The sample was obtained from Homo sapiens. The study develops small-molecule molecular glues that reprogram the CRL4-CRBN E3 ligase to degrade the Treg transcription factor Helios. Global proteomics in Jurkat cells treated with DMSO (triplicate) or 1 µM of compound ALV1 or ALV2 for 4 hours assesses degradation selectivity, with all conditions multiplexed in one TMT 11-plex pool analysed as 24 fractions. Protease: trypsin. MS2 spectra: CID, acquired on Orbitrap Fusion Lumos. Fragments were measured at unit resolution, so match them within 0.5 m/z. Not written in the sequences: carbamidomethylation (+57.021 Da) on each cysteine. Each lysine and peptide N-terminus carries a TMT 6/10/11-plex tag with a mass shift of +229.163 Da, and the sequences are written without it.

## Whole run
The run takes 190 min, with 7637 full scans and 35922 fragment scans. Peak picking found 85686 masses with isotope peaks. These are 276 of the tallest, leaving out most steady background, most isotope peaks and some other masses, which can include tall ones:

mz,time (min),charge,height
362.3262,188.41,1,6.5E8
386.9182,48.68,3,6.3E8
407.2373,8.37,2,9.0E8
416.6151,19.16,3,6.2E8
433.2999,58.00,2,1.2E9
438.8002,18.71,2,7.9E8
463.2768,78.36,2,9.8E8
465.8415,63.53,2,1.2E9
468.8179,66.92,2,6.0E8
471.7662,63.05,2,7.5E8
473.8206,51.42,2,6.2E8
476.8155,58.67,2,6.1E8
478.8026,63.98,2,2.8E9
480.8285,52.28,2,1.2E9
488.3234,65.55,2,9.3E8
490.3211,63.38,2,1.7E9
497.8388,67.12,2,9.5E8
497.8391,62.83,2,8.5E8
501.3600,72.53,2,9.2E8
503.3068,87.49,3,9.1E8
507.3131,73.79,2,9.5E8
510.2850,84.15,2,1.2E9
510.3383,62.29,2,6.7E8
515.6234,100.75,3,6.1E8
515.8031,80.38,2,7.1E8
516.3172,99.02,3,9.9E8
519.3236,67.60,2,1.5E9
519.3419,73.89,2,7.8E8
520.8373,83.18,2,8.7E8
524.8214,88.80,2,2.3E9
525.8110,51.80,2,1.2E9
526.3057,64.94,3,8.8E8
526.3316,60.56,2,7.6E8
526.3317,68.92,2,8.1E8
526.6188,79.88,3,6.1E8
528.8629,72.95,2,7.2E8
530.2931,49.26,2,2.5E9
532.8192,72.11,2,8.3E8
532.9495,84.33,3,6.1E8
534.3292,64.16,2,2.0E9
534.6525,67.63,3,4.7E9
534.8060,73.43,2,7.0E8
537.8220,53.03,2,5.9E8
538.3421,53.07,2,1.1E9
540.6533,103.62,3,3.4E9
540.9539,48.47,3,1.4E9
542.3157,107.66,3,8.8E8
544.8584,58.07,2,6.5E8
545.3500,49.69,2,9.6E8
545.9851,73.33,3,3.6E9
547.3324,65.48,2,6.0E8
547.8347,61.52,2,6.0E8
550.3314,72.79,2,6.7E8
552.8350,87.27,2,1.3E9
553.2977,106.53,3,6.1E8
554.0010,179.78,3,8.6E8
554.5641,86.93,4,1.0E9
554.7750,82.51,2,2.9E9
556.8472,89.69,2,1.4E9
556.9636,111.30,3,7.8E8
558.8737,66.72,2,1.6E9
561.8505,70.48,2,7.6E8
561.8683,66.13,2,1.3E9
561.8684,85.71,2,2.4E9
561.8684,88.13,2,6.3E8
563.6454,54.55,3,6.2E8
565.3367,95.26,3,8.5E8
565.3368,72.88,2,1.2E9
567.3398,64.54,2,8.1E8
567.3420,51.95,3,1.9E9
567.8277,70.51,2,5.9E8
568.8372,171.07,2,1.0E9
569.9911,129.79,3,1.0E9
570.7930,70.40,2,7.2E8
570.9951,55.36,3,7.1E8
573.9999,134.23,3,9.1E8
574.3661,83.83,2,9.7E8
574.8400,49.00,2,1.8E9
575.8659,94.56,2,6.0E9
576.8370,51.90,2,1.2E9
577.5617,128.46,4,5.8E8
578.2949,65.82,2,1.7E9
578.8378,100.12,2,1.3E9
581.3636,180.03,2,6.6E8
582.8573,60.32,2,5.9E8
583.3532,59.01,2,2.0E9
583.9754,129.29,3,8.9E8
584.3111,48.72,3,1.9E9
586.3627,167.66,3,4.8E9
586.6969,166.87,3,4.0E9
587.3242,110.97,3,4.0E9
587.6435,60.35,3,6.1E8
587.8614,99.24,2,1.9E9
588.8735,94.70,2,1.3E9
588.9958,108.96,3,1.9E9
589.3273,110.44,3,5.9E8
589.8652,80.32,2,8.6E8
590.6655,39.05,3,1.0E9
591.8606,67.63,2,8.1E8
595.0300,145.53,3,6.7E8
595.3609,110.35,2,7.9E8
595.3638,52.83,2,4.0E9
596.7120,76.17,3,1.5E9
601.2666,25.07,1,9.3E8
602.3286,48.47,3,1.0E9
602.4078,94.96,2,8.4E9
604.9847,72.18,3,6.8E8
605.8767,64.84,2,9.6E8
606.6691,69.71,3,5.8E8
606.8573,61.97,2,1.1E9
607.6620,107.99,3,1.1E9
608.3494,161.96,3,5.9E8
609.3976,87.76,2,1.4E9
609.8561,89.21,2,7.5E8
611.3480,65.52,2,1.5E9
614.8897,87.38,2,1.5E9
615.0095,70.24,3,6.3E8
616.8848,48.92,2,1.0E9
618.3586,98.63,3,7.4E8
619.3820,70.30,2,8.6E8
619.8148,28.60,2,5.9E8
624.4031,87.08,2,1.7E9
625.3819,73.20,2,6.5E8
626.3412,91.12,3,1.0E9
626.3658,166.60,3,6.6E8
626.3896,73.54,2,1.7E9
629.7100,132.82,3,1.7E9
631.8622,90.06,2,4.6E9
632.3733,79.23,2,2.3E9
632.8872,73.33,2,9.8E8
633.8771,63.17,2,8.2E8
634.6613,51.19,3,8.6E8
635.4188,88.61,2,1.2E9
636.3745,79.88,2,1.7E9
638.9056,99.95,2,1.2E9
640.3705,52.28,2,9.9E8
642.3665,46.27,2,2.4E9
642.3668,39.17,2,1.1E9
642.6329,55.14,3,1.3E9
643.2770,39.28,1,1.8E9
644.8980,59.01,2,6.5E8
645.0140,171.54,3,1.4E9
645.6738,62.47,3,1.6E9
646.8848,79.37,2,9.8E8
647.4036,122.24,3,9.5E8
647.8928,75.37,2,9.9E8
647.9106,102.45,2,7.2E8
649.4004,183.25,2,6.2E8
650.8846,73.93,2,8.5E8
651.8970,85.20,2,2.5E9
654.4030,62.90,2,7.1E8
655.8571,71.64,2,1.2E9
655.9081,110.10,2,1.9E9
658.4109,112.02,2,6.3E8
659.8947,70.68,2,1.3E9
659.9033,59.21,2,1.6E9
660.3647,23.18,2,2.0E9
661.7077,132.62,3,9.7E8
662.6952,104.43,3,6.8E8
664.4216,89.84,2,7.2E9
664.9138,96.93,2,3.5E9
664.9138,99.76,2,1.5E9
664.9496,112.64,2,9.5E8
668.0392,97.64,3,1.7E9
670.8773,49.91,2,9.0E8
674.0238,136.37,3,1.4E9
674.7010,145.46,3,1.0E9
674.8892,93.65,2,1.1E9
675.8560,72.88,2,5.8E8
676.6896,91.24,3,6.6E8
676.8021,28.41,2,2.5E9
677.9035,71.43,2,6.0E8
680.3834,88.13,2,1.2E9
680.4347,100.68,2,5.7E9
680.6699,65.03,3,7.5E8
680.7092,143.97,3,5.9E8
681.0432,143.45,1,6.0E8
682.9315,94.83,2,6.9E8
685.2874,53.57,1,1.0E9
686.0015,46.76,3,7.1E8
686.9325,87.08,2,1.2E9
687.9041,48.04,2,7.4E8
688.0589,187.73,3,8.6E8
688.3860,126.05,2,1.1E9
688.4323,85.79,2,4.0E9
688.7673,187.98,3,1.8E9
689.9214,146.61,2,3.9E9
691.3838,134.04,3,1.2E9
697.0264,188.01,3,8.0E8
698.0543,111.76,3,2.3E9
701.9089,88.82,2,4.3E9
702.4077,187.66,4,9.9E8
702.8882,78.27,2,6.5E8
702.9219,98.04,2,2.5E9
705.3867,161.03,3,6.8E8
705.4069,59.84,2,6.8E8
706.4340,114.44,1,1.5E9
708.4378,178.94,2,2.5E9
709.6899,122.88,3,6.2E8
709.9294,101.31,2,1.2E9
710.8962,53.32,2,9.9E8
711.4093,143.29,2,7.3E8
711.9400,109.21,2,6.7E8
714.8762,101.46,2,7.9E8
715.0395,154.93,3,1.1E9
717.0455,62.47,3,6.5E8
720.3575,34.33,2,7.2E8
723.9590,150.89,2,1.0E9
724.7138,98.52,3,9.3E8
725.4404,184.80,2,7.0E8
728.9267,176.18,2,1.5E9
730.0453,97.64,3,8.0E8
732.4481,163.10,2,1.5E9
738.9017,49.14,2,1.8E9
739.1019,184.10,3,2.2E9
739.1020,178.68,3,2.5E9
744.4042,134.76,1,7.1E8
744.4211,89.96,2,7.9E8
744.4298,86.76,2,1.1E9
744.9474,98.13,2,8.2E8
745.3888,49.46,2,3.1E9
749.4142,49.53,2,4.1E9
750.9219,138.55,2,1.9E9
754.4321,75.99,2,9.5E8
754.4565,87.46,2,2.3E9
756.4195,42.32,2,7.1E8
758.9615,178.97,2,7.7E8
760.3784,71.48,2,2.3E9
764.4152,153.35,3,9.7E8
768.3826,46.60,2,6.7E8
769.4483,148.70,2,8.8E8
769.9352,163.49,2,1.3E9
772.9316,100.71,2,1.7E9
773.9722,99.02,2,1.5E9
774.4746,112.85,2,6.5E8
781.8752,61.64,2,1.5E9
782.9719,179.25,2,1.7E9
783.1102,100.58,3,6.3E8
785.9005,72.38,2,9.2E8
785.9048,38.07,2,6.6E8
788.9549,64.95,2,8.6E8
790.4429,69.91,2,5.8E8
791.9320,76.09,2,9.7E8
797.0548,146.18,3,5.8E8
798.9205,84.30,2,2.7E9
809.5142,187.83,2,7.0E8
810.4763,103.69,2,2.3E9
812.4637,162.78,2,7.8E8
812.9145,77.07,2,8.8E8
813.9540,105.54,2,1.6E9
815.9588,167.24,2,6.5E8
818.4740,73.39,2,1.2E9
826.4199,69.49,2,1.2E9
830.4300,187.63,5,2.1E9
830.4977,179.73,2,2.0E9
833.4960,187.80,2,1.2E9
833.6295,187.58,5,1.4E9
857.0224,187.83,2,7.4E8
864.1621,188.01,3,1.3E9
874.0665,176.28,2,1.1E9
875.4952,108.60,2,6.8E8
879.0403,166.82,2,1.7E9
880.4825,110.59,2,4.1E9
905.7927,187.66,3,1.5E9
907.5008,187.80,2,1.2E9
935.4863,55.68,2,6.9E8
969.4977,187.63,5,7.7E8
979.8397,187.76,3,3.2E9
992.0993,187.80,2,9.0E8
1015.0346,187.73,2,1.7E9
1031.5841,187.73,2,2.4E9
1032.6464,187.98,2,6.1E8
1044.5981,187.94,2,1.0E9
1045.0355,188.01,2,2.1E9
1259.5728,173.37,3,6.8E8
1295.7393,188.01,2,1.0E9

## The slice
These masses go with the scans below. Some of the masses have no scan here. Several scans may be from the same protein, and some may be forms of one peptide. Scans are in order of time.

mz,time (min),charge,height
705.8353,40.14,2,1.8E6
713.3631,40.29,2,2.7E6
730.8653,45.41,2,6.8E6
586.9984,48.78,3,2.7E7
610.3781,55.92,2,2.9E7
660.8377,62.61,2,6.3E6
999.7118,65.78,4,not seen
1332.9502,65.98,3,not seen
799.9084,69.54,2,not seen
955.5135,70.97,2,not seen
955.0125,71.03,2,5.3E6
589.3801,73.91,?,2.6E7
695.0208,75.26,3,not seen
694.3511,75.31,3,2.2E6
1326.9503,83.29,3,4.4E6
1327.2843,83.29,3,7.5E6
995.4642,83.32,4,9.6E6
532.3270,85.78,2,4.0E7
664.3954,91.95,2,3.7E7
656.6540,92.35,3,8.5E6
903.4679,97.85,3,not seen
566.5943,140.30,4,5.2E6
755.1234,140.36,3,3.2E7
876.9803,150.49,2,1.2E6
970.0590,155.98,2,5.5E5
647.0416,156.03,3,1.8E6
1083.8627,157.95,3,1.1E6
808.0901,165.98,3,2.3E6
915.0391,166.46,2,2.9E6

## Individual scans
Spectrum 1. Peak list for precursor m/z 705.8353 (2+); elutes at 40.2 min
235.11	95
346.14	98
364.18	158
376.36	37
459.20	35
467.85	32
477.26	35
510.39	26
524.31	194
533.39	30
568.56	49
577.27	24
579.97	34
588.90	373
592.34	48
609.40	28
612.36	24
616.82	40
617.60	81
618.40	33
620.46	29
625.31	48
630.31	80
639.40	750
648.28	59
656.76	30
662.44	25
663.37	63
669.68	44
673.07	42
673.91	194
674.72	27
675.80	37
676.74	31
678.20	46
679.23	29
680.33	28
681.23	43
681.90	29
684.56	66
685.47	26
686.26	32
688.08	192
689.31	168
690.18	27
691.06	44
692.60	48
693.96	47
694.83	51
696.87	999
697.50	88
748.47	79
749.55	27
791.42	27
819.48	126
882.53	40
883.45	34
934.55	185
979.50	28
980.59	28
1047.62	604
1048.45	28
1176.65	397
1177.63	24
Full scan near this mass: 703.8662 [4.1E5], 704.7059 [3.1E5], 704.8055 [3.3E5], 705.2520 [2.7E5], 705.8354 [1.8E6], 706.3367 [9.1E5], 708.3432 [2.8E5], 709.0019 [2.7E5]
Possible identities:
1. MATSQADIETD (confidence 99%)
From: Melanoma-associated antigen D1 (MAGED1, Q9Y5V3)
Ion assignments: 235.11: y2 | 364.18: y3 | 477.26: y4 | 663.37: y6 | 791.42: y7 | 979.50: y9 | 533.39: b3 | 620.46: b4 | 748.47: b5 | 819.48: b6 | 934.55: b7 | 1047.62: b8 | 1176.65: b9 | 346.14: y3-H2O | 459.20: y4-H2O | 696.87: p-H2O(2+) | 749.55: b5 iso1 | 1048.45: b8 iso1 | 1177.63: b9 iso1

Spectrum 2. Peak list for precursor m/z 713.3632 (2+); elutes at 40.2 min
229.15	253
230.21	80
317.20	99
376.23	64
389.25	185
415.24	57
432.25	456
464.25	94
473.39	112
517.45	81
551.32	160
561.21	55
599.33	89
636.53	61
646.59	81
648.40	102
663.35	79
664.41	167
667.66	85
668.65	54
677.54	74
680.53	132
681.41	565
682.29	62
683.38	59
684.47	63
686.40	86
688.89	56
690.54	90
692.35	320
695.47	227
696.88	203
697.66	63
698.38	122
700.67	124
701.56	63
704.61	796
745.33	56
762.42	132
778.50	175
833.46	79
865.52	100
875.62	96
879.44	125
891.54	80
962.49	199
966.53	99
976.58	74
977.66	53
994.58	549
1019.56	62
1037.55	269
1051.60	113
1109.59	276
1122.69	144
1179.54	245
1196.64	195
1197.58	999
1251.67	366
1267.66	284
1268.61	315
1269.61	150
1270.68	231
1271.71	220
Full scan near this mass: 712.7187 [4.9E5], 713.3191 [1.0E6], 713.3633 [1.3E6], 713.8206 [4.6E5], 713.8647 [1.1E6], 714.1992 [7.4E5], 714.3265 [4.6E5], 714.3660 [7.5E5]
Possible identities:
1. SFSLNSEGAER (confidence 99%)
From: Isoform 2 of Dipeptidyl peptidase 9 (DPP9, Q86TI2-2)
Ion assignments: 432.25: y4 | 561.21: y5 | 648.40: y6 | 762.42: y7 | 875.62: y8 | 962.49: y9 | 1109.59: y10 | 317.20: b1 | 464.25: b2 | 551.32: b3 | 664.41: b4 | 778.50: b5 | 865.52: b6 | 994.58: b7 | 1051.60: b8 | 1122.69: b9 | 1251.67: b10 | 415.24: y4-NH3 | 745.33: y7-NH3 | 976.58: b7-H2O | 636.53: a4 | 966.53: a7 | 704.61: p-H2O(2+)

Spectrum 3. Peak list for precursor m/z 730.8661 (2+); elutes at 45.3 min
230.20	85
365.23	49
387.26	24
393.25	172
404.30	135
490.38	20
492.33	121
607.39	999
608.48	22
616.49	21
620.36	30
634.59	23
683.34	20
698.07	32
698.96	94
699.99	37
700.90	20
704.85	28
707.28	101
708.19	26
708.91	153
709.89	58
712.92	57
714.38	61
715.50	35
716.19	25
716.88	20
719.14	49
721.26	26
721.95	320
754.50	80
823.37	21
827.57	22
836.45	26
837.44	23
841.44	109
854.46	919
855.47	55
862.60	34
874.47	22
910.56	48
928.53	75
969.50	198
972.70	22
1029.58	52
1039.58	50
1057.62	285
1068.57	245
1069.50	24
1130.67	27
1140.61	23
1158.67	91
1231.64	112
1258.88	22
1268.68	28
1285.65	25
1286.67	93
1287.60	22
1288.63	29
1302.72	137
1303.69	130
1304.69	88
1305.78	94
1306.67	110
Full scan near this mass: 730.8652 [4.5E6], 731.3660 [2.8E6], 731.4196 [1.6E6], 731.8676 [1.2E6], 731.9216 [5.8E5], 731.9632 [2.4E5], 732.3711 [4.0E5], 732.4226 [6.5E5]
Possible identities:
1. YVDFSSETQR (confidence 99%)
From: RNA-binding region-containing protein 3 (RNPC3, Q96LT9)
Ion assignments: 404.30: y3 | 620.36: y5 | 707.28: y6 | 854.46: y7 | 969.50: y8 | 1068.57: y9 | 393.25: b1 | 492.33: b2 | 607.39: b3 | 754.50: b4 | 841.44: b5 | 928.53: b6 | 1057.62: b7 | 1158.67: b8 | 1286.67: b9 | 387.26: y3-NH3 | 836.45: y7-H2O | 910.56: b6-H2O | 1039.58: b7-H2O | 1140.61: b8-H2O | 1268.68: b9-H2O | 365.23: a1 | 1029.58: a7 | 1130.67: a8 | 721.95: p-H2O(2+) | 608.48: b3 iso1 | 708.19: y6 iso1 | 855.47: y7 iso1 | 1069.50: y9 iso1 | 1287.60: b9 iso1

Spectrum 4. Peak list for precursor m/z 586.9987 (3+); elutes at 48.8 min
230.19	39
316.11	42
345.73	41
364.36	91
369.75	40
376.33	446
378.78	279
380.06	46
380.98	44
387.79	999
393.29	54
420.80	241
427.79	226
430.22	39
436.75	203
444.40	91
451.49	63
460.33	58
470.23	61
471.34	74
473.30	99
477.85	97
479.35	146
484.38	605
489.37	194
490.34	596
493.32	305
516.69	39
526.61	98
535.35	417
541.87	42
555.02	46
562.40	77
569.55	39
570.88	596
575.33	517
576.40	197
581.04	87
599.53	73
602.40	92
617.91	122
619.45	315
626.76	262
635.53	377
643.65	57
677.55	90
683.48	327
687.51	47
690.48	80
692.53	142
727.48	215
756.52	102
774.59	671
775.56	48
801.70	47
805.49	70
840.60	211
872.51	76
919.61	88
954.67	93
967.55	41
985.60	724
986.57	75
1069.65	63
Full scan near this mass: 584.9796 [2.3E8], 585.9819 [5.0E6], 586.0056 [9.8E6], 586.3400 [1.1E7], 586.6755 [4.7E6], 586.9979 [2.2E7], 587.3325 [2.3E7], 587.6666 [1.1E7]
Possible identities:
1. LQQQLNDAENK (confidence 99%)
From: Centrosomal protein of 120 kDa (CEP120, Q8N960)
Ion assignments: 376.33: y1 | 490.34: y2 | 619.45: y3 | 690.48: y4 | 345.73: y4(2+) | 805.49: y5 | 919.61: y6 | 460.33: y6(2+) | 471.34: b2 | 599.53: b3 | 727.48: b4 | 364.36: b4(2+) | 840.60: b5 | 420.80: b5(2+) | 954.67: b6 | 477.85: b6(2+) | 1069.65: b7 | 535.35: b7(2+) | 570.88: b8(2+) | 635.53: b9(2+) | 692.53: b10(2+) | 473.30: y2-NH3 | 602.40: y3-NH3 | 526.61: b7-H2O(2+) | 683.48: b10-H2O(2+)

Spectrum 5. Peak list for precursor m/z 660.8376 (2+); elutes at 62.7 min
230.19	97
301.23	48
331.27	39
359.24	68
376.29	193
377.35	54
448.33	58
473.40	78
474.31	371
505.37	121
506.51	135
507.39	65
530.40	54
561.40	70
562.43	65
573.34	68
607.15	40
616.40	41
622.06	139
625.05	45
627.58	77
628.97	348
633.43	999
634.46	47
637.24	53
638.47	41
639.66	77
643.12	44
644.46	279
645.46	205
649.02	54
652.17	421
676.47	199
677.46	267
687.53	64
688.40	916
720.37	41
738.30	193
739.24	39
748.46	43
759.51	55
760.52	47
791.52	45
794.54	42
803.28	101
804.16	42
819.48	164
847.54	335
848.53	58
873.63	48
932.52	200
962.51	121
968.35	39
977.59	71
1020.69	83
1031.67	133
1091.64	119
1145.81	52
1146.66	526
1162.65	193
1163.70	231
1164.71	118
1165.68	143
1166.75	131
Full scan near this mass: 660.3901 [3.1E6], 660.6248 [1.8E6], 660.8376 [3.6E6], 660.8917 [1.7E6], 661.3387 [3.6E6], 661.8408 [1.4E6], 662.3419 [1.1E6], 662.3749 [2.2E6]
Possible identities:
1. EDVDMLVDR (confidence 99%)
From: Protein tyrosine phosphatase domain-containing protein 1 (PTPDC1, A2A3K4)
Ion assignments: 633.43: y5 | 748.46: y6 | 847.54: y7 | 962.51: y8 | 359.24: b1 | 474.31: b2 | 573.34: b3 | 688.40: b4 | 819.48: b5 | 932.52: b6 | 1031.67: b7 | 1146.66: b8 | 616.40: y5-NH3 | 331.27: a1 | 791.52: a5 | 652.17: p-H2O(2+) | 634.46: y5 iso1 | 848.53: y7 iso1

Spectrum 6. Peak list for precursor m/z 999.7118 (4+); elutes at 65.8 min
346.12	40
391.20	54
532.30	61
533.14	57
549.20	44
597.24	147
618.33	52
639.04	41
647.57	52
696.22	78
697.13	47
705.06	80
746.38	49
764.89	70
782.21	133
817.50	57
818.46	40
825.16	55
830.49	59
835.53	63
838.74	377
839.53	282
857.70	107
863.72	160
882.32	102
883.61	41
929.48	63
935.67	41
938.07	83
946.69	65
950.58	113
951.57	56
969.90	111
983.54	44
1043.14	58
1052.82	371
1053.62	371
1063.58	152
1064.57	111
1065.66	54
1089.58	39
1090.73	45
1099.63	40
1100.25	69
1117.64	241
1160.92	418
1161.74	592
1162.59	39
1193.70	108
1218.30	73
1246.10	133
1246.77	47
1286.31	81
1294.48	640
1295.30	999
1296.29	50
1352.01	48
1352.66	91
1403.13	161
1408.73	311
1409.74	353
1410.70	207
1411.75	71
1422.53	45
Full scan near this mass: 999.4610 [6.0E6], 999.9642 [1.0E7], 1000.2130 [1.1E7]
Possible identities:
1. M[Oxidation]ATSQADIETDPGISEPDGATAQTSADGSQ[Deamidated]AQNLESR (confidence 30%)
2. M[Oxidation]ATSQADIETDPGISEPDGATAQTSADGSQAQNLESR selected as M+1 (confidence 25%)
3. M[Oxidation]ATSQADIETDPGISEPDGATAQTSADGSQAQ[Deamidated]NLESR (confidence 10%)
4. M[Oxidation]ATSQADIETDPGISEPDGATAQTSADGSQAQN[Deamidated]LESR (confidence 10%)
5. another sequence or form (confidence 25%)
From: Melanoma-associated antigen D1 (MAGED1, Q9Y5V3), if the peptide is right
Ion assignments (top candidate): 391.20: y3 | 1090.73: y10 | 639.04: y12(2+) | 1117.64: y22(2+) | 1160.92: y23(2+) | 1246.10: y25(2+) | 1294.48: y26(2+) | 549.20: b3 | 835.53: b6 | 950.58: b7 | 1063.58: b8 | 1408.73: b11 | 705.06: b11(2+) | 782.21: b13(2+) | 838.74: b14(2+) | 1052.82: b18(2+) | 929.48: y8-NH3 | 938.07: y19-H2O(2+) | 1193.70: b22-H2O(2+) | 951.57: b7 iso1 | 1064.57: b8 iso1

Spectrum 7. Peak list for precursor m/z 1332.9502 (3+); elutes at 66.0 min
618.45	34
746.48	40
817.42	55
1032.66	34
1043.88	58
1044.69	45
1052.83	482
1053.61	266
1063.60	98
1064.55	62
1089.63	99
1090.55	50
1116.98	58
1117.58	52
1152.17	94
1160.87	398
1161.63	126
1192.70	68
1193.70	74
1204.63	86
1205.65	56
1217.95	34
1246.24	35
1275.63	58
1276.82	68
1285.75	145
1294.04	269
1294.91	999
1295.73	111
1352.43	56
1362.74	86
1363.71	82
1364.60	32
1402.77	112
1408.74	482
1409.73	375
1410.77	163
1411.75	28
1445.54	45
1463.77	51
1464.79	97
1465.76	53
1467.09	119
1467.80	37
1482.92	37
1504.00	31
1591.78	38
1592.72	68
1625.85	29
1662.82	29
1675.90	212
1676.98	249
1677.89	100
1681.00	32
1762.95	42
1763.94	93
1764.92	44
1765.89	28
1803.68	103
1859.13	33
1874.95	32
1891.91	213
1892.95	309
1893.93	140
Possible identities:
1. M[Oxidation]ATSQADIETDPGISEPDGATAQTSADGSQAQNLESR selected as M+2 (confidence 70%)
2. M[Oxidation]ATSQADIETDPGISEPDGATAQ[Deamidated]TSADGSQAQNLESR selected as M+1 (confidence 20%)
The 1 Da shift has two readings: isotope or deamidation.
From: Melanoma-associated antigen D1 (MAGED1, Q9Y5V3)
Ion assignments (top candidate): 618.45: y5 | 1032.66: y9 | 1089.63: y10 | 1204.63: y11 | 1275.63: y12 | 1362.74: y13 | 1463.77: y14 | 1591.78: y15 | 1662.82: y16 | 1763.94: y17 | 1160.87: y23(2+) | 1294.04: y26(2+) | 1467.09: y29(2+) | 1063.60: b8 | 1192.70: b9 | 1408.74: b11 | 1675.90: b14 | 1762.95: b15 | 1193.70: b22-H2O(2+) | 1052.83: y21(2+) or b18(2+) | 1891.91: y19 or b16 | 1064.55: b8 iso1 | 1090.55: y10 iso1 | 1205.65: y11 iso1 | 1363.71: y13 iso1 | 1409.73: b11 iso1 | 1676.98: b14 iso1 | 1764.92: y17 iso1

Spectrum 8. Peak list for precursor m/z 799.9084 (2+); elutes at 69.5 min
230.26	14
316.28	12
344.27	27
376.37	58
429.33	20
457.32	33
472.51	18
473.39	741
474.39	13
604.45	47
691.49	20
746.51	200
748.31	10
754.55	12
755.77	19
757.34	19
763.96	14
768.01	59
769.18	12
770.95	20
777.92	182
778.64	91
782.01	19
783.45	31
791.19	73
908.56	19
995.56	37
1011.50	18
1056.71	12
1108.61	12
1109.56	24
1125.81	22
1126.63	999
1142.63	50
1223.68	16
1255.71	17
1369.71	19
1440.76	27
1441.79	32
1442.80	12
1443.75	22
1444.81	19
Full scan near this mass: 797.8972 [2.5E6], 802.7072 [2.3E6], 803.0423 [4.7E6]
Possible identities:
1. NIFSCCDPK (confidence 99%)
From: Protein tyrosine phosphatase domain-containing protein 1 (PTPDC1, A2A3K4)
Ion assignments: 376.37: y1 | 473.39: y2 | 995.56: y6 | 1142.63: y7 | 344.27: b1 | 457.32: b2 | 604.45: b3 | 691.49: b4 | 1011.50: b6 | 1126.63: b7 | 1108.61: b7-H2O | 1109.56: b7-NH3 | 316.28: a1 | 791.19: p-H2O(2+) | 474.39: y2 iso1

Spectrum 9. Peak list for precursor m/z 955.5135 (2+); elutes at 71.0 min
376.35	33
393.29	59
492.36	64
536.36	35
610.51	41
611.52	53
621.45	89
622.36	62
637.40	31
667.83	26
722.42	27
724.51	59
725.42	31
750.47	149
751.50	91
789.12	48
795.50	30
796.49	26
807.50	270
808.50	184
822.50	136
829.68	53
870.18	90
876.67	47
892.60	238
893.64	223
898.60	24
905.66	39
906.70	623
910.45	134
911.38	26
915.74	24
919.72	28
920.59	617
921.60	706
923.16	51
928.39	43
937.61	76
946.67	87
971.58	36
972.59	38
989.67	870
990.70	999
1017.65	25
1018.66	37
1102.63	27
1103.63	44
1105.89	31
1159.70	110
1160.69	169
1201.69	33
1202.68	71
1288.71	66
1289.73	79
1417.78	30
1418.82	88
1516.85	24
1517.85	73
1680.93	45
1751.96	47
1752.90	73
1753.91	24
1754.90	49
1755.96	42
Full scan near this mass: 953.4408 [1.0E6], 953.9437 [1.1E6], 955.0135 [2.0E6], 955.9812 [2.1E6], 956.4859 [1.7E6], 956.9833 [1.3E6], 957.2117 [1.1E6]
Possible identities:
1. YVEEGLPPASTCK selected as M+1 (confidence 99%)
From: SAC3 domain-containing protein 1 (SAC3D1, A6NKF1)
Ion assignments: 376.35: y1 | 536.36: y2 | 637.40: y3 | 724.51: y4 | 795.50: y5 | 892.60: y6 | 989.67: y7 | 1102.63: y8 | 1159.70: y9 | 1288.71: y10 | 1417.78: y11 | 1516.85: y12 | 393.29: b1 | 492.36: b2 | 621.45: b3 | 750.47: b4 | 807.50: b5 | 920.59: b6 | 1017.65: b7 | 971.58: y7-H2O | 972.59: y7-NH3 | 722.42: a4 | 725.42: y4 iso1 | 751.50: b4 iso1

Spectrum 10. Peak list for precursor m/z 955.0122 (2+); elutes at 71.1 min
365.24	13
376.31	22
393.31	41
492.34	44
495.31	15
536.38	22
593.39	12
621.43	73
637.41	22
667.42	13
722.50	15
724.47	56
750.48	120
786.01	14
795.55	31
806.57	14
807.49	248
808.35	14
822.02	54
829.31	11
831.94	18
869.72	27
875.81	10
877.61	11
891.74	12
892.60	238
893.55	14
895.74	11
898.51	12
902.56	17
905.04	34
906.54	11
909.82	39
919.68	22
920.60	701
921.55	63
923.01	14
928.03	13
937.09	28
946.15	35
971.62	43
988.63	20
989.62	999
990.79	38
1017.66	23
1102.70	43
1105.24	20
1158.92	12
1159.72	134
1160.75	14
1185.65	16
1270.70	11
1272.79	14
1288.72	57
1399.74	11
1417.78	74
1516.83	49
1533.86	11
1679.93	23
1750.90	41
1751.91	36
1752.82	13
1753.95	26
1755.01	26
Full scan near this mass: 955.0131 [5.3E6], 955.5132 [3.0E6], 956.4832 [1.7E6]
Possible identities:
1. YVEEGLPPASTCK (confidence 99%)
From: SAC3 domain-containing protein 1 (SAC3D1, A6NKF1)
Ion assignments: 376.31: y1 | 536.38: y2 | 637.41: y3 | 724.47: y4 | 795.55: y5 | 892.60: y6 | 989.62: y7 | 1102.70: y8 | 1159.72: y9 | 1288.72: y10 | 1417.78: y11 | 1516.83: y12 | 393.31: b1 | 492.34: b2 | 621.43: b3 | 750.48: b4 | 807.49: b5 | 920.60: b6 | 1017.66: b7 | 1272.79: b10 | 1533.86: b12 | 971.62: y7-H2O | 902.56: b6-H2O | 946.15: p-H2O(2+) | 808.35: b5 iso1 | 893.55: y6 iso1 | 921.55: b6 iso1 | 990.79: y7 iso1 | 1160.75: y9 iso1

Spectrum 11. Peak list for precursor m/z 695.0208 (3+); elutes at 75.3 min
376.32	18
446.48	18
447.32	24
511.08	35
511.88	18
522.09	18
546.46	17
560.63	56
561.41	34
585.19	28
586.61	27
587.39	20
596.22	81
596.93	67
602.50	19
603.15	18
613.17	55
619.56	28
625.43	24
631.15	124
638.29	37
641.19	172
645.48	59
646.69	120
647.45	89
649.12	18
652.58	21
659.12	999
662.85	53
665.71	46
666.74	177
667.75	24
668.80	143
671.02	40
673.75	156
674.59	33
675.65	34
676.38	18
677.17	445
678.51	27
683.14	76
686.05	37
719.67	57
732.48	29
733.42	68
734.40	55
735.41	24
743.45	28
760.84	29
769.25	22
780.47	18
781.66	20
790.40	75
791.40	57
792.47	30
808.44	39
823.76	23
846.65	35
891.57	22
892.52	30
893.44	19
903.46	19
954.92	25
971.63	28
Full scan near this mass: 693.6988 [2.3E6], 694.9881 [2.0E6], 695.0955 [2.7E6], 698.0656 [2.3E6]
Possible identities:
1. SGSSIMVEVATGPSDSATR selected as M+2 (confidence 40%)
2. another sequence or form (confidence 60%)
From: Signal peptide peptidase-like 2B (SPPL2B, Q8TCT7), if the peptide is right
Ion assignments: 733.42: y7 | 790.40: y8 | 645.48: y13(2+) | 646.69: b11(2+) | 596.22: b10(2+) or y12(2+)

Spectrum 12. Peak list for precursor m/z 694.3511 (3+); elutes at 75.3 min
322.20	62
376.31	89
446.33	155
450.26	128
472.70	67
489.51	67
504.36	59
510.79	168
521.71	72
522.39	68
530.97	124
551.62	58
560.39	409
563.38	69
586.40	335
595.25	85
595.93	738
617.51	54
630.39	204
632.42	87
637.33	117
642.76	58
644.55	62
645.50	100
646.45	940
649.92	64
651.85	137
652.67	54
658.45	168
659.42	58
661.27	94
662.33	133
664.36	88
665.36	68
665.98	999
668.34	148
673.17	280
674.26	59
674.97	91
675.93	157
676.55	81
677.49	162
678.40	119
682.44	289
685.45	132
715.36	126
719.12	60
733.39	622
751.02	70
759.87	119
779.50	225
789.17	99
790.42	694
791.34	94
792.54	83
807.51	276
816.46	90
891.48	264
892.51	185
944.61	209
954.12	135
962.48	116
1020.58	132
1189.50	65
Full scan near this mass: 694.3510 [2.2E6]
Possible identities:
1. SGSSIMVEVATGPSDSATR (confidence 90%)
From: Signal peptide peptidase-like 2B (SPPL2B, Q8TCT7)
Ion assignments: 733.39: y7 | 790.42: y8 | 962.48: y10 | 645.50: y13(2+) | 661.27: b5 | 1020.58: b8 | 560.39: b9(2+) | 646.45: b11(2+) | 674.97: b12(2+) | 954.12: b18(2+) | 715.36: y7-H2O | 522.39: y11-H2O(2+) | 665.98: b12-H2O(2+) | 446.33: y9(2+) or b7(2+) | 595.93: y12(2+) or b10(2+) | 891.48: y9 or b7 | 791.34: y8 iso1

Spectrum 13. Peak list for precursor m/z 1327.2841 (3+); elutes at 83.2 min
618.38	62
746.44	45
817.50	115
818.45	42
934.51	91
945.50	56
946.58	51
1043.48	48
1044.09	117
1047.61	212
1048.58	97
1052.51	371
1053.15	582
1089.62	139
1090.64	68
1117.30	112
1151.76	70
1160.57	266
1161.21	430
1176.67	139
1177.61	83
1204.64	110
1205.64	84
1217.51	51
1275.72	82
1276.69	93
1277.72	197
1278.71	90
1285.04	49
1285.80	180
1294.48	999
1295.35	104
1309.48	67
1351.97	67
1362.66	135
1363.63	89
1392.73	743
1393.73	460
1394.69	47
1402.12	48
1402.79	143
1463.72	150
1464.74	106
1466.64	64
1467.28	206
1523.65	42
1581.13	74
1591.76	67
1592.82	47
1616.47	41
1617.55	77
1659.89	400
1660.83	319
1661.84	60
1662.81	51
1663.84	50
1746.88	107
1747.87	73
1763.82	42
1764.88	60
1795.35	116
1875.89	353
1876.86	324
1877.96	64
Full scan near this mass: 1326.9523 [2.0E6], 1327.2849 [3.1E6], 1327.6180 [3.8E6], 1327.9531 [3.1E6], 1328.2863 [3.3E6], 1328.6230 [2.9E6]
Possible identities:
1. MATSQADIETDPGISEPDGATAQTSADGSQAQNLESR selected as M+1 (confidence 95%)
From: Melanoma-associated antigen D1 (MAGED1, Q9Y5V3)
Ion assignments: 618.38: y5 | 746.44: y6 | 817.50: y7 | 945.50: y8 | 1089.62: y10 | 1204.64: y11 | 1275.72: y12 | 1362.66: y13 | 1463.72: y14 | 1591.76: y15 | 1763.82: y17 | 1052.51: y21(2+) | 1117.30: y22(2+) | 1160.57: y23(2+) | 1294.48: y26(2+) | 1351.97: y27(2+) | 1402.12: y28(2+) | 1466.64: y29(2+) | 1616.47: y32(2+) | 934.51: b7 | 1047.61: b8 | 1176.67: b9 | 1277.72: b10 | 1392.73: b11 | 1659.89: b14 | 1746.88: b15 | 1875.89: b16 | 1309.48: b24(2+) | 1617.55: b31(2+) | 1151.76: y23-H2O(2+) | 818.45: y7 iso1 | 1048.58: b8 iso1 | 1090.64: y10 iso1 | 1177.61: b9 iso1 | 1205.64: y11 iso1 | 1278.71: b10 iso1 | 1363.63: y13 iso1 | 1393.73: b11 iso1 | 1464.74: y14 iso1 | 1592.82: y15 iso1 | 1660.83: b14 iso1 | 1747.87: b15 iso1 | 1876.86: b16 iso1

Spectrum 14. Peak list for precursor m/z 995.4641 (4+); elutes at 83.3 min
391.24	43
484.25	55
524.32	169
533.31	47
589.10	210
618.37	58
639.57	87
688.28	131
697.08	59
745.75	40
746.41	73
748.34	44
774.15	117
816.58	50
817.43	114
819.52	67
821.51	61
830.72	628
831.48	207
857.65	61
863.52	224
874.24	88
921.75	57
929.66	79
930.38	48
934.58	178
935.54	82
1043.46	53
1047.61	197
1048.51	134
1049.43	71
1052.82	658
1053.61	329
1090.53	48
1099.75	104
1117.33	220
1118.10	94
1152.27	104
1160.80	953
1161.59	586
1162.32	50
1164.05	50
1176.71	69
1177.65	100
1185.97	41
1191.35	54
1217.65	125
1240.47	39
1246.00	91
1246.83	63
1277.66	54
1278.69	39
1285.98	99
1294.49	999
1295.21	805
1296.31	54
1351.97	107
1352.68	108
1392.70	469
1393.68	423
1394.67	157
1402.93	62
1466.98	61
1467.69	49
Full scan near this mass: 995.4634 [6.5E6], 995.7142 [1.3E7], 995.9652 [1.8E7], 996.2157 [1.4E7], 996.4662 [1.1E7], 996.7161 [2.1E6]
Relative to scan 1, this peptide measures about 2568.17 Da heavier. Shared peaks include that scan's b3, b5, b6, b7, b8 and b9.
Possible identities:
1. MATSQADIETDPGISEPDGATAQTSADGSQAQNLESR (confidence 90%)
From: Melanoma-associated antigen D1 (MAGED1, Q9Y5V3)
Ion assignments: 391.24: y3 | 618.37: y5 | 746.41: y6 | 817.43: y7 | 1052.82: y21(2+) | 1117.33: y22(2+) | 1160.80: y23(2+) | 1246.00: y25(2+) | 1294.49: y26(2+) | 1351.97: y27(2+) | 1466.98: y29(2+) | 533.31: b3 | 748.34: b5 | 819.52: b6 | 934.58: b7 | 1047.61: b8 | 524.32: b8(2+) | 1176.71: b9 | 589.10: b9(2+) | 1277.66: b10 | 639.57: b10(2+) | 1392.70: b11 | 774.15: b13(2+) | 830.72: b14(2+) | 1352.68: b25(2+) | 1099.75: b20-H2O(2+) | 935.54: b7 iso1 | 1048.51: b8 iso1 | 1278.69: b10 iso1 | 1393.68: b11 iso1

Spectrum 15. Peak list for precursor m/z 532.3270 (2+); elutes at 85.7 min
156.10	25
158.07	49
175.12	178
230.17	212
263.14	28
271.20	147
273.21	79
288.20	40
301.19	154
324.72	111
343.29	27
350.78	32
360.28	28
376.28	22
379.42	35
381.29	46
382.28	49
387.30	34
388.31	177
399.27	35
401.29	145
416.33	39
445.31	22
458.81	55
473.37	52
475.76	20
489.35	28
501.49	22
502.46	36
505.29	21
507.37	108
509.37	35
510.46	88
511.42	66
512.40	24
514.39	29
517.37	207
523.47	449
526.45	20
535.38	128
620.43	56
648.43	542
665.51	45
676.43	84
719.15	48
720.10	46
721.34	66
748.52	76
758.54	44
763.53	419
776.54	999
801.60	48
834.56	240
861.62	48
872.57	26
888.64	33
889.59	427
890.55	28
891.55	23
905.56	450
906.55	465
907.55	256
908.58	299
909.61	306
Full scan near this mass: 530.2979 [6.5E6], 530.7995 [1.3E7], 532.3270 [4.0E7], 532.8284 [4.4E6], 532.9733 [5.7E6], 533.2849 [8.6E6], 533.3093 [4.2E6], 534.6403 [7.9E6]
Possible identities:
1. ASFLQLR (confidence 99%)
From: Signal peptide peptidase-like 2B (SPPL2B, Q8TCT7)
Ion assignments: 175.12: y1 | 288.20: y2 | 416.33: y3 | 676.43: y5 | 763.53: y6 | 382.28: y6(2+) | 301.19: b1 | 388.31: b2 | 535.38: b3 | 648.43: b4 | 776.54: b5 | 889.59: b6 | 158.07: y1-NH3 | 271.20: y2-NH3 | 399.27: y3-NH3 | 517.37: b3-H2O | 758.54: b5-H2O | 872.57: b6-NH3 | 273.21: a1 | 360.28: a2 | 507.37: a3 | 620.43: a4 | 748.52: a5 | 861.62: a6 | 523.47: p-H2O(2+) | 890.55: b6 iso1

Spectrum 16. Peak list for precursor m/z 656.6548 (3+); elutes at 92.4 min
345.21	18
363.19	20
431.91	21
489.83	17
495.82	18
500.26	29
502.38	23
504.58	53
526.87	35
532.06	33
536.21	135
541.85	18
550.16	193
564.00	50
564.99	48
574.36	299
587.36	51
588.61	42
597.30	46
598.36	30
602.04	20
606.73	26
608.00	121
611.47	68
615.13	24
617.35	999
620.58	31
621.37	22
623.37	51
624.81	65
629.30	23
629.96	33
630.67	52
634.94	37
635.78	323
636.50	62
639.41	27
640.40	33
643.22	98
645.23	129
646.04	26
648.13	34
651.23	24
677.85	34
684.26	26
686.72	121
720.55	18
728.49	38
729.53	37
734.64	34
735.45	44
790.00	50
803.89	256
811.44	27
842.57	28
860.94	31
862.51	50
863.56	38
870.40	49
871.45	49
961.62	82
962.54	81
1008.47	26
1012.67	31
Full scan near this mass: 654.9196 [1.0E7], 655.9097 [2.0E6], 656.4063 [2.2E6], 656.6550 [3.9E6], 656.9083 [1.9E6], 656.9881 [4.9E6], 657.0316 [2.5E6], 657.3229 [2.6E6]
Possible identities:
1. DEIFQVHWSPHNET (confidence 99%)
From: Histone-binding protein RBBP7 (RBBP7, Q16576)
Ion assignments: 363.19: y3 | 500.26: y4 | 597.30: y5 | 684.26: y6 | 870.40: y7 | 587.36: b3 | 862.51: b5 | 961.62: b6 | 550.16: b7(2+) | 643.22: b8(2+) | 686.72: b9(2+) | 574.36: b12(3+) | 617.35: b13(3+) | 536.21: b11(3+) or y13-H2O(3+)

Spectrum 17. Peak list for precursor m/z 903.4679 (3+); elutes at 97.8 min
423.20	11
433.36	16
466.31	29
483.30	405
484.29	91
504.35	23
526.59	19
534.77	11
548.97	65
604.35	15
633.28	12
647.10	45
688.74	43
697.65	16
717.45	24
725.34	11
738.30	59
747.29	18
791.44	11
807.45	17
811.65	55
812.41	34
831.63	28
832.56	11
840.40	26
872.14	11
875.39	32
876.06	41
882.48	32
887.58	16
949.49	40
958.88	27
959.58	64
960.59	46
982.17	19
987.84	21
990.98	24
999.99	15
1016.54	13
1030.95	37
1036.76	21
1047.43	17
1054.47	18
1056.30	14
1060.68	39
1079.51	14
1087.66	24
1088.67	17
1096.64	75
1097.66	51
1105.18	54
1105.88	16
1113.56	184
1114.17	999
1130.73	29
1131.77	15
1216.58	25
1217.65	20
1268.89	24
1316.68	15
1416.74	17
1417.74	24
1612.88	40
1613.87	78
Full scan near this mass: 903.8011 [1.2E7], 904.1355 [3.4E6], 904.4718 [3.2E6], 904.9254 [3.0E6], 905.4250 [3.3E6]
Possible identities:
1. GSTEINQHPVTVEGAFTLDPPNR (confidence 99%)
From: Centrosomal protein of 120 kDa (CEP120, Q8N960)
Ion assignments: 483.30: y4 | 1087.66: y10 | 1216.58: y11 | 1416.74: y13 | 1612.88: y15 | 604.35: b4 | 717.45: b5 | 1096.64: b8 | 548.97: b8(2+) | 647.10: b10(2+) | 811.65: b13(2+) | 1113.56: b19(2+) | 466.31: y4-NH3 | 484.29: y4 iso1 | 1088.67: y10 iso1 | 1097.66: b8 iso1 | 1217.65: y11 iso1

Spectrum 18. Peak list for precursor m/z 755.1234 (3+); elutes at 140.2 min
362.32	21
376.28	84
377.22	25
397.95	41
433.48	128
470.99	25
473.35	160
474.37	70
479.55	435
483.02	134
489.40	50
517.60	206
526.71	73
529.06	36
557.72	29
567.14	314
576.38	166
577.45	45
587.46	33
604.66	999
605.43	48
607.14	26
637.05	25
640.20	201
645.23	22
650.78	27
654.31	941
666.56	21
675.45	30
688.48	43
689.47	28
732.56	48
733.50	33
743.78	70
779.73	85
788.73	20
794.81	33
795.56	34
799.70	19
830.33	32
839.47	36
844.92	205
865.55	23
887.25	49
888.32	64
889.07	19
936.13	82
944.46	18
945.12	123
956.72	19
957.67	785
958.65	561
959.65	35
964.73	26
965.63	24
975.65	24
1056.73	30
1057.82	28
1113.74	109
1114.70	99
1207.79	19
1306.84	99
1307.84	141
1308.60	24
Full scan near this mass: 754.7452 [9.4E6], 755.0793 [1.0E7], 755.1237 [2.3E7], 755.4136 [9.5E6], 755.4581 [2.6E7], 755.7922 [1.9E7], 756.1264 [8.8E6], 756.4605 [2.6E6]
Possible identities:
1. HSVLGAAVSVGVPQGVSLK (confidence 99%)
From: DnaJ homolog subfamily C member 11 (DNAJC11, Q9NVH1)
Ion assignments: 376.28: y1 | 489.40: y2 | 675.45: y4 | 732.56: y5 | 957.67: y7 | 479.55: y7(2+) | 1056.73: y8 | 529.06: y8(2+) | 1113.74: y9 | 607.14: y10(2+) | 666.56: b4 | 362.32: b5(2+) | 397.95: b6(2+) | 865.55: b7 | 433.48: b7(2+) | 964.73: b8 | 483.02: b8(2+) | 1207.79: b11 | 604.66: b11(2+) | 1306.84: b12 | 654.31: b12(2+) | 844.92: b16(2+) | 517.60: b9-H2O(2+) | 567.14: b10-H2O(2+) | 377.22: y1 iso1 | 958.65: y7 iso1

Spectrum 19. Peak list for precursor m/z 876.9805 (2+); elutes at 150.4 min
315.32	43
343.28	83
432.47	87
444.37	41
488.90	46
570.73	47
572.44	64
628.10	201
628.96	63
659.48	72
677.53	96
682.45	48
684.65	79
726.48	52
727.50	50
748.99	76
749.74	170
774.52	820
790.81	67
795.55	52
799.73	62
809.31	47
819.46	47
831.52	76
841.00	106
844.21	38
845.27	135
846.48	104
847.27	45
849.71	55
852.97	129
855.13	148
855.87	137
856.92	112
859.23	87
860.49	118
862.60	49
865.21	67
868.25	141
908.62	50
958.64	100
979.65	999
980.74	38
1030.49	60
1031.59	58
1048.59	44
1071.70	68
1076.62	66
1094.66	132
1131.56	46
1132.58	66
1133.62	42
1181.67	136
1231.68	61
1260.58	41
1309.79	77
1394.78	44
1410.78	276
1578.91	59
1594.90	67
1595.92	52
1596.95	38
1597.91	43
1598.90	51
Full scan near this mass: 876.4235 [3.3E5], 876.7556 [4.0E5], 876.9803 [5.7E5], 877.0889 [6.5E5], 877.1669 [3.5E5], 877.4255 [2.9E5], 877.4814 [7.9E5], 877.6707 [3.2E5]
Possible identities:
1. ITQSN[Deamidated]AILCYIAR (confidence 99%)
From: Glutathione S-transferase Mu 1 (GSTM1, P09488) (or a close relative)
Ion assignments: 682.45: y5 | 795.55: y6 | 908.62: y7 | 979.65: y8 | 1094.66: y9 | 1181.67: y10 | 1309.79: y11 | 1410.78: y12 | 343.28: b1 | 444.37: b2 | 572.44: b3 | 659.48: b4 | 774.52: b5 | 958.64: b7 | 1071.70: b8 | 1231.68: b9 | 1394.78: b10 | 1578.91: b12 | 1076.62: y9-H2O | 315.32: a1 | 868.25: p-H2O(2+) | 980.74: y8 iso1

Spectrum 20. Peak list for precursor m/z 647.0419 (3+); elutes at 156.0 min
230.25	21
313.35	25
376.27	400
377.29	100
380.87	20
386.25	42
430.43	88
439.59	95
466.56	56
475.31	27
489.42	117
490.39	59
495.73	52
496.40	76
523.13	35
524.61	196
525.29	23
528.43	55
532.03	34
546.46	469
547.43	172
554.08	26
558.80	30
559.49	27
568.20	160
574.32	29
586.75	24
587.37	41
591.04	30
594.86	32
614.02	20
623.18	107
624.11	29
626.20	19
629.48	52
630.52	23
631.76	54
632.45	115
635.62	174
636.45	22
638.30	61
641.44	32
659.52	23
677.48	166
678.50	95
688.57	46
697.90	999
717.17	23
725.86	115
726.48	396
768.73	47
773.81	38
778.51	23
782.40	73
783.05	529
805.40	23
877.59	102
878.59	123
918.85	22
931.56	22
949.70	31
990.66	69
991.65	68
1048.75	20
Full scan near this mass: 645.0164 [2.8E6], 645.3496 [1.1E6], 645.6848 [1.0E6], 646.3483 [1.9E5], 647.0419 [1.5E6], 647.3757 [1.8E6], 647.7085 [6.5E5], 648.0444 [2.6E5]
Possible identities:
1. TFQATVLGSQMGLK (confidence 99%)
From: Insulin-like growth factor-binding protein 3 receptor (TMEM219, Q86XT9)
Ion assignments: 376.27: y1 | 489.42: y2 | 546.46: y3 | 949.70: y7 | 475.31: y7(2+) | 532.03: y8(2+) | 778.51: b5 | 877.59: b6 | 990.66: b7 | 524.61: b8(2+) | 568.20: b9(2+) | 725.86: b12(2+) | 528.43: y3-H2O | 931.56: y7-H2O | 623.18: b10-H2O(2+) or y10-H2O(2+) | 677.48: y4 or b4 | 377.29: y1 iso1 | 547.43: y3 iso1

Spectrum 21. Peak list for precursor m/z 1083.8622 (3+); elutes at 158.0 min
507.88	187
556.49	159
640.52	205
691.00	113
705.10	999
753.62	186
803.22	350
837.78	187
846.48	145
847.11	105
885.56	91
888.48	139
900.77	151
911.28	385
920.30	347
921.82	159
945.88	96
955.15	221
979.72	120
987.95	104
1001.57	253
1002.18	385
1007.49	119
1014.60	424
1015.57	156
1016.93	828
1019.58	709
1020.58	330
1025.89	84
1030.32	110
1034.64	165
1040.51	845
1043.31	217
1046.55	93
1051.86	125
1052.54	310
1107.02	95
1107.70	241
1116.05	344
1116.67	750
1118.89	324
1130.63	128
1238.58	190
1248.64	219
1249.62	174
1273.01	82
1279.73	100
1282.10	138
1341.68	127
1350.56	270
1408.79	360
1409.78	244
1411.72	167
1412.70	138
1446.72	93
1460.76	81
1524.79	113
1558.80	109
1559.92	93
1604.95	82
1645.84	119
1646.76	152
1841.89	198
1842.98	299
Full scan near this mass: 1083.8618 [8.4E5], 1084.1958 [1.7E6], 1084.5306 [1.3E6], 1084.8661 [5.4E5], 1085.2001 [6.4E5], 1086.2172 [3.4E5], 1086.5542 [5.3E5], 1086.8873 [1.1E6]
Possible identities:
1. ERPGSEEPPAEPVSFYTQPFSHYGQAL (confidence 99%)
From: Aminopeptidase B (RNPEP, Q9H4A4)
Ion assignments: 1019.58: y9 | 1248.64: y11 | 1411.72: y12 | 1558.80: y13 | 1645.84: y14 | 1841.89: y16 | 921.82: y16(2+) | 1118.89: y20(2+) | 885.56: b6 | 1014.60: b7 | 507.88: b7(2+) | 556.49: b8(2+) | 1279.73: b10 | 640.52: b10(2+) | 1408.79: b11 | 705.10: b11(2+) | 753.62: b12(2+) | 1604.95: b13 | 803.22: b13(2+) | 846.48: b14(2+) | 920.30: b15(2+) | 1116.05: b18(2+) | 1350.56: b22(2+) | 900.77: b22(3+) | 955.15: b23(3+) | 1016.93: b25(3+) | 1040.51: b26(3+) | 1130.63: y10-NH3 | 911.28: b15-H2O(2+) | 1043.31: b17-H2O(2+) | 1001.57: b16(2+) or y9-H2O | 1238.58: b20(2+) or y22-H2O(2+) | 1282.10: b21(2+) or y23-H2O(2+) | 1015.57: b7 iso1 | 1020.58: y9 iso1 | 1249.62: y11 iso1 | 1409.78: b11 iso1 | 1412.70: y12 iso1 | 1646.76: y14 iso1

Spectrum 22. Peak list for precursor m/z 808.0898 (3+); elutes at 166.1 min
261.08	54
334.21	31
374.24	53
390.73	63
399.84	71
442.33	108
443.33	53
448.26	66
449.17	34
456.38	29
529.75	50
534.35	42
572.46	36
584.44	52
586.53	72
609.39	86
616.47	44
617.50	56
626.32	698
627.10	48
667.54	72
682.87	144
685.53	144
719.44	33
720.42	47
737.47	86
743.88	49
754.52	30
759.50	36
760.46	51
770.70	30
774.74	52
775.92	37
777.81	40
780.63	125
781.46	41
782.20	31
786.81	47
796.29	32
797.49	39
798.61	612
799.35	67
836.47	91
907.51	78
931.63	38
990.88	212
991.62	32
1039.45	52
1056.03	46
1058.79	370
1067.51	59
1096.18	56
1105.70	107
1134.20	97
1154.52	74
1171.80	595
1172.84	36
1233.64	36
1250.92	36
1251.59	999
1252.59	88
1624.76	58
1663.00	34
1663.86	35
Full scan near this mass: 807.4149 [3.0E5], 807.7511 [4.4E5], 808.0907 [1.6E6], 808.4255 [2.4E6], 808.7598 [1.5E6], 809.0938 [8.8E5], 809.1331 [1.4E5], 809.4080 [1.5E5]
Possible identities:
1. LLQTLPYLPSCAVQCHVGH (confidence 99%)
From: SAC3 domain-containing protein 1 (SAC3D1, A6NKF1)
Ion assignments: 609.39: y5 | 737.47: y6 | 836.47: y7 | 907.51: y8 | 1067.51: y9 | 534.35: y9(2+) | 1154.52: y10 | 1251.59: y11 | 626.32: y11(2+) | 682.87: y12(2+) | 1624.76: y14 | 456.38: b2 | 584.44: b3 | 685.53: b4 | 798.61: b5 | 1058.79: b7 | 1171.80: b8 | 1056.03: b16(2+) | 1105.70: b17(2+) | 1134.20: b18(2+) | 719.44: y6-H2O | 720.42: y6-NH3 | 1233.64: y11-H2O | 667.54: b4-H2O | 780.63: b5-H2O | 1250.92: b9-H2O | 781.46: b5-H2O iso1 | 1172.84: b8 iso1 | 1252.59: y11 iso1

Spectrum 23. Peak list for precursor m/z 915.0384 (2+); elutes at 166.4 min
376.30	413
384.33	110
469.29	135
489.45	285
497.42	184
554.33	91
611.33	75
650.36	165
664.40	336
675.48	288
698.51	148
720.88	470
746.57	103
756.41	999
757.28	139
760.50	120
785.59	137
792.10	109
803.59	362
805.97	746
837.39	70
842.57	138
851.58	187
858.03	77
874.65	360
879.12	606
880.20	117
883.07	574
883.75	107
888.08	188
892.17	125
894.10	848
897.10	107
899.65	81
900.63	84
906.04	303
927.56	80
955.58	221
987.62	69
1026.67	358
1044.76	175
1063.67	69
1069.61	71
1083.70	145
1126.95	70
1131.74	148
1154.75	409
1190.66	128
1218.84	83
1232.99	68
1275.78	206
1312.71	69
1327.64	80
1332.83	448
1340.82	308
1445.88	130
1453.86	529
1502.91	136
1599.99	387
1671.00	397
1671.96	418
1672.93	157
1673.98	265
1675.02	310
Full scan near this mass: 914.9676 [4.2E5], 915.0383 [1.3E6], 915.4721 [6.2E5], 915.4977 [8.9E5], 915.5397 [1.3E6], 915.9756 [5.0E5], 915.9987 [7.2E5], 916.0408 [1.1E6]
Possible identities:
1. PGLGGSSGLAGAWLK (confidence 99%)
From: Methylated-DNA--protein-cysteine methyltransferase (MGMT, P16455)
Ion assignments: 376.30: y1 | 489.45: y2 | 675.48: y3 | 746.57: y4 | 803.59: y5 | 874.65: y6 | 987.62: y7 | 1044.76: y8 | 1131.74: y9 | 1218.84: y10 | 1275.78: y11 | 1332.83: y12 | 1445.88: y13 | 1502.91: y14 | 384.33: b2 | 497.42: b3 | 554.33: b4 | 611.33: b5 | 698.51: b6 | 842.57: b8 | 955.58: b9 | 1026.67: b10 | 1083.70: b11 | 1154.75: b12 | 1340.82: b13 | 1453.86: b14 | 469.29: a3 | 1312.71: a13 | 785.59: b7 or y5-H2O | 906.04: p-H2O(2+)

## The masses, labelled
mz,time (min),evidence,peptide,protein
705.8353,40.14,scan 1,MATSQADIETD,MAGED1
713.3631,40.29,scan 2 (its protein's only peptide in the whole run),SFSLNSEGAER,DPP9 (rests on one peptide)
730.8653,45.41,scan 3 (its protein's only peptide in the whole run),YVDFSSETQR,RNPC3 (rests on one peptide)
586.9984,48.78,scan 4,LQQQLNDAENK,CEP120
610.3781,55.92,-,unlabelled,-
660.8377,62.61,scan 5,EDVDMLVDR,PTPDC1
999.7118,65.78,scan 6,M[Oxidation]ATSQADIETDPGISEPDGATAQTSADGSQ[Deamidated]AQNLESR (only a guess),"MAGED1, if the peptide is right"
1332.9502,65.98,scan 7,M[Oxidation]ATSQADIETDPGISEPDGATAQTSADGSQAQNLESR selected as M+2 (uncertain),MAGED1
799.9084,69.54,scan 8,NIFSCCDPK,PTPDC1
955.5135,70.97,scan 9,YVEEGLPPASTCK selected as M+1,SAC3D1
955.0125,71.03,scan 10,YVEEGLPPASTCK,SAC3D1
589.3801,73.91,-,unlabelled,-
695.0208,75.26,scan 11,SGSSIMVEVATGPSDSATR selected as M+2 (only a guess),"SPPL2B, if the peptide is right"
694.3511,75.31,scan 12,SGSSIMVEVATGPSDSATR,SPPL2B
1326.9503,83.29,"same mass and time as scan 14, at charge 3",MATSQADIETDPGISEPDGATAQTSADGSQAQNLESR,MAGED1
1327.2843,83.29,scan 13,MATSQADIETDPGISEPDGATAQTSADGSQAQNLESR selected as M+1,MAGED1
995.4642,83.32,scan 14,MATSQADIETDPGISEPDGATAQTSADGSQAQNLESR,MAGED1
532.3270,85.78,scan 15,ASFLQLR,SPPL2B
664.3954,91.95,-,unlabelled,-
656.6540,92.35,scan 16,DEIFQVHWSPHNET,RBBP7
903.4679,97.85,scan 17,GSTEINQHPVTVEGAFTLDPPNR,CEP120
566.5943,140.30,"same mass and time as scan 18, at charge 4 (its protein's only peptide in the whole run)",HSVLGAAVSVGVPQGVSLK,DNAJC11 (rests on one peptide)
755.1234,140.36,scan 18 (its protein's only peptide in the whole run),HSVLGAAVSVGVPQGVSLK,DNAJC11 (rests on one peptide)
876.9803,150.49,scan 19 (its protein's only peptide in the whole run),ITQSN[Deamidated]AILCYIAR,GSTM1 (or a close relative) (rests on one peptide)
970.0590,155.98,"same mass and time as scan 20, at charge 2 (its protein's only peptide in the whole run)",TFQATVLGSQMGLK,TMEM219 (rests on one peptide)
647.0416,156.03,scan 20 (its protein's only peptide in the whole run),TFQATVLGSQMGLK,TMEM219 (rests on one peptide)
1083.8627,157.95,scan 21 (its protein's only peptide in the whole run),ERPGSEEPPAEPVSFYTQPFSHYGQAL,RNPEP (rests on one peptide)
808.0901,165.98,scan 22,LLQTLPYLPSCAVQCHVGH,SAC3D1
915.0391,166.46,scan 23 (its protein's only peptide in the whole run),PGLGGSSGLAGAWLK,MGMT (rests on one peptide)

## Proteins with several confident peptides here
- Scans 1, 7, 13 and 14: 2 peptides of Melanoma-associated antigen D1 (MAGED1, Q9Y5V3). These scans cover residues 205-241 of its 778 residues. Scan 6 may belong here too.
- Scans 4 and 17: 2 peptides of Centrosomal protein of 120 kDa (CEP120, Q8N960). These scans cover residues 294-316 and 783-793 of its 986 residues.
- Scans 5 and 8: 2 peptides of Protein tyrosine phosphatase domain-containing protein 1 (PTPDC1, A2A3K4). These scans cover residues 249-257 and 658-666 of its 754 residues.
- Scans 9, 10 and 22: 2 peptides of SAC3 domain-containing protein 1 (SAC3D1, A6NKF1). These scans cover residues 280-298 and 360-372 of its 404 residues.
- Scans 12 and 15: 2 peptides of Signal peptide peptidase-like 2B (SPPL2B, Q8TCT7). These scans cover residues 62-68 and 372-390 of its 592 residues. Scan 11 may belong here too.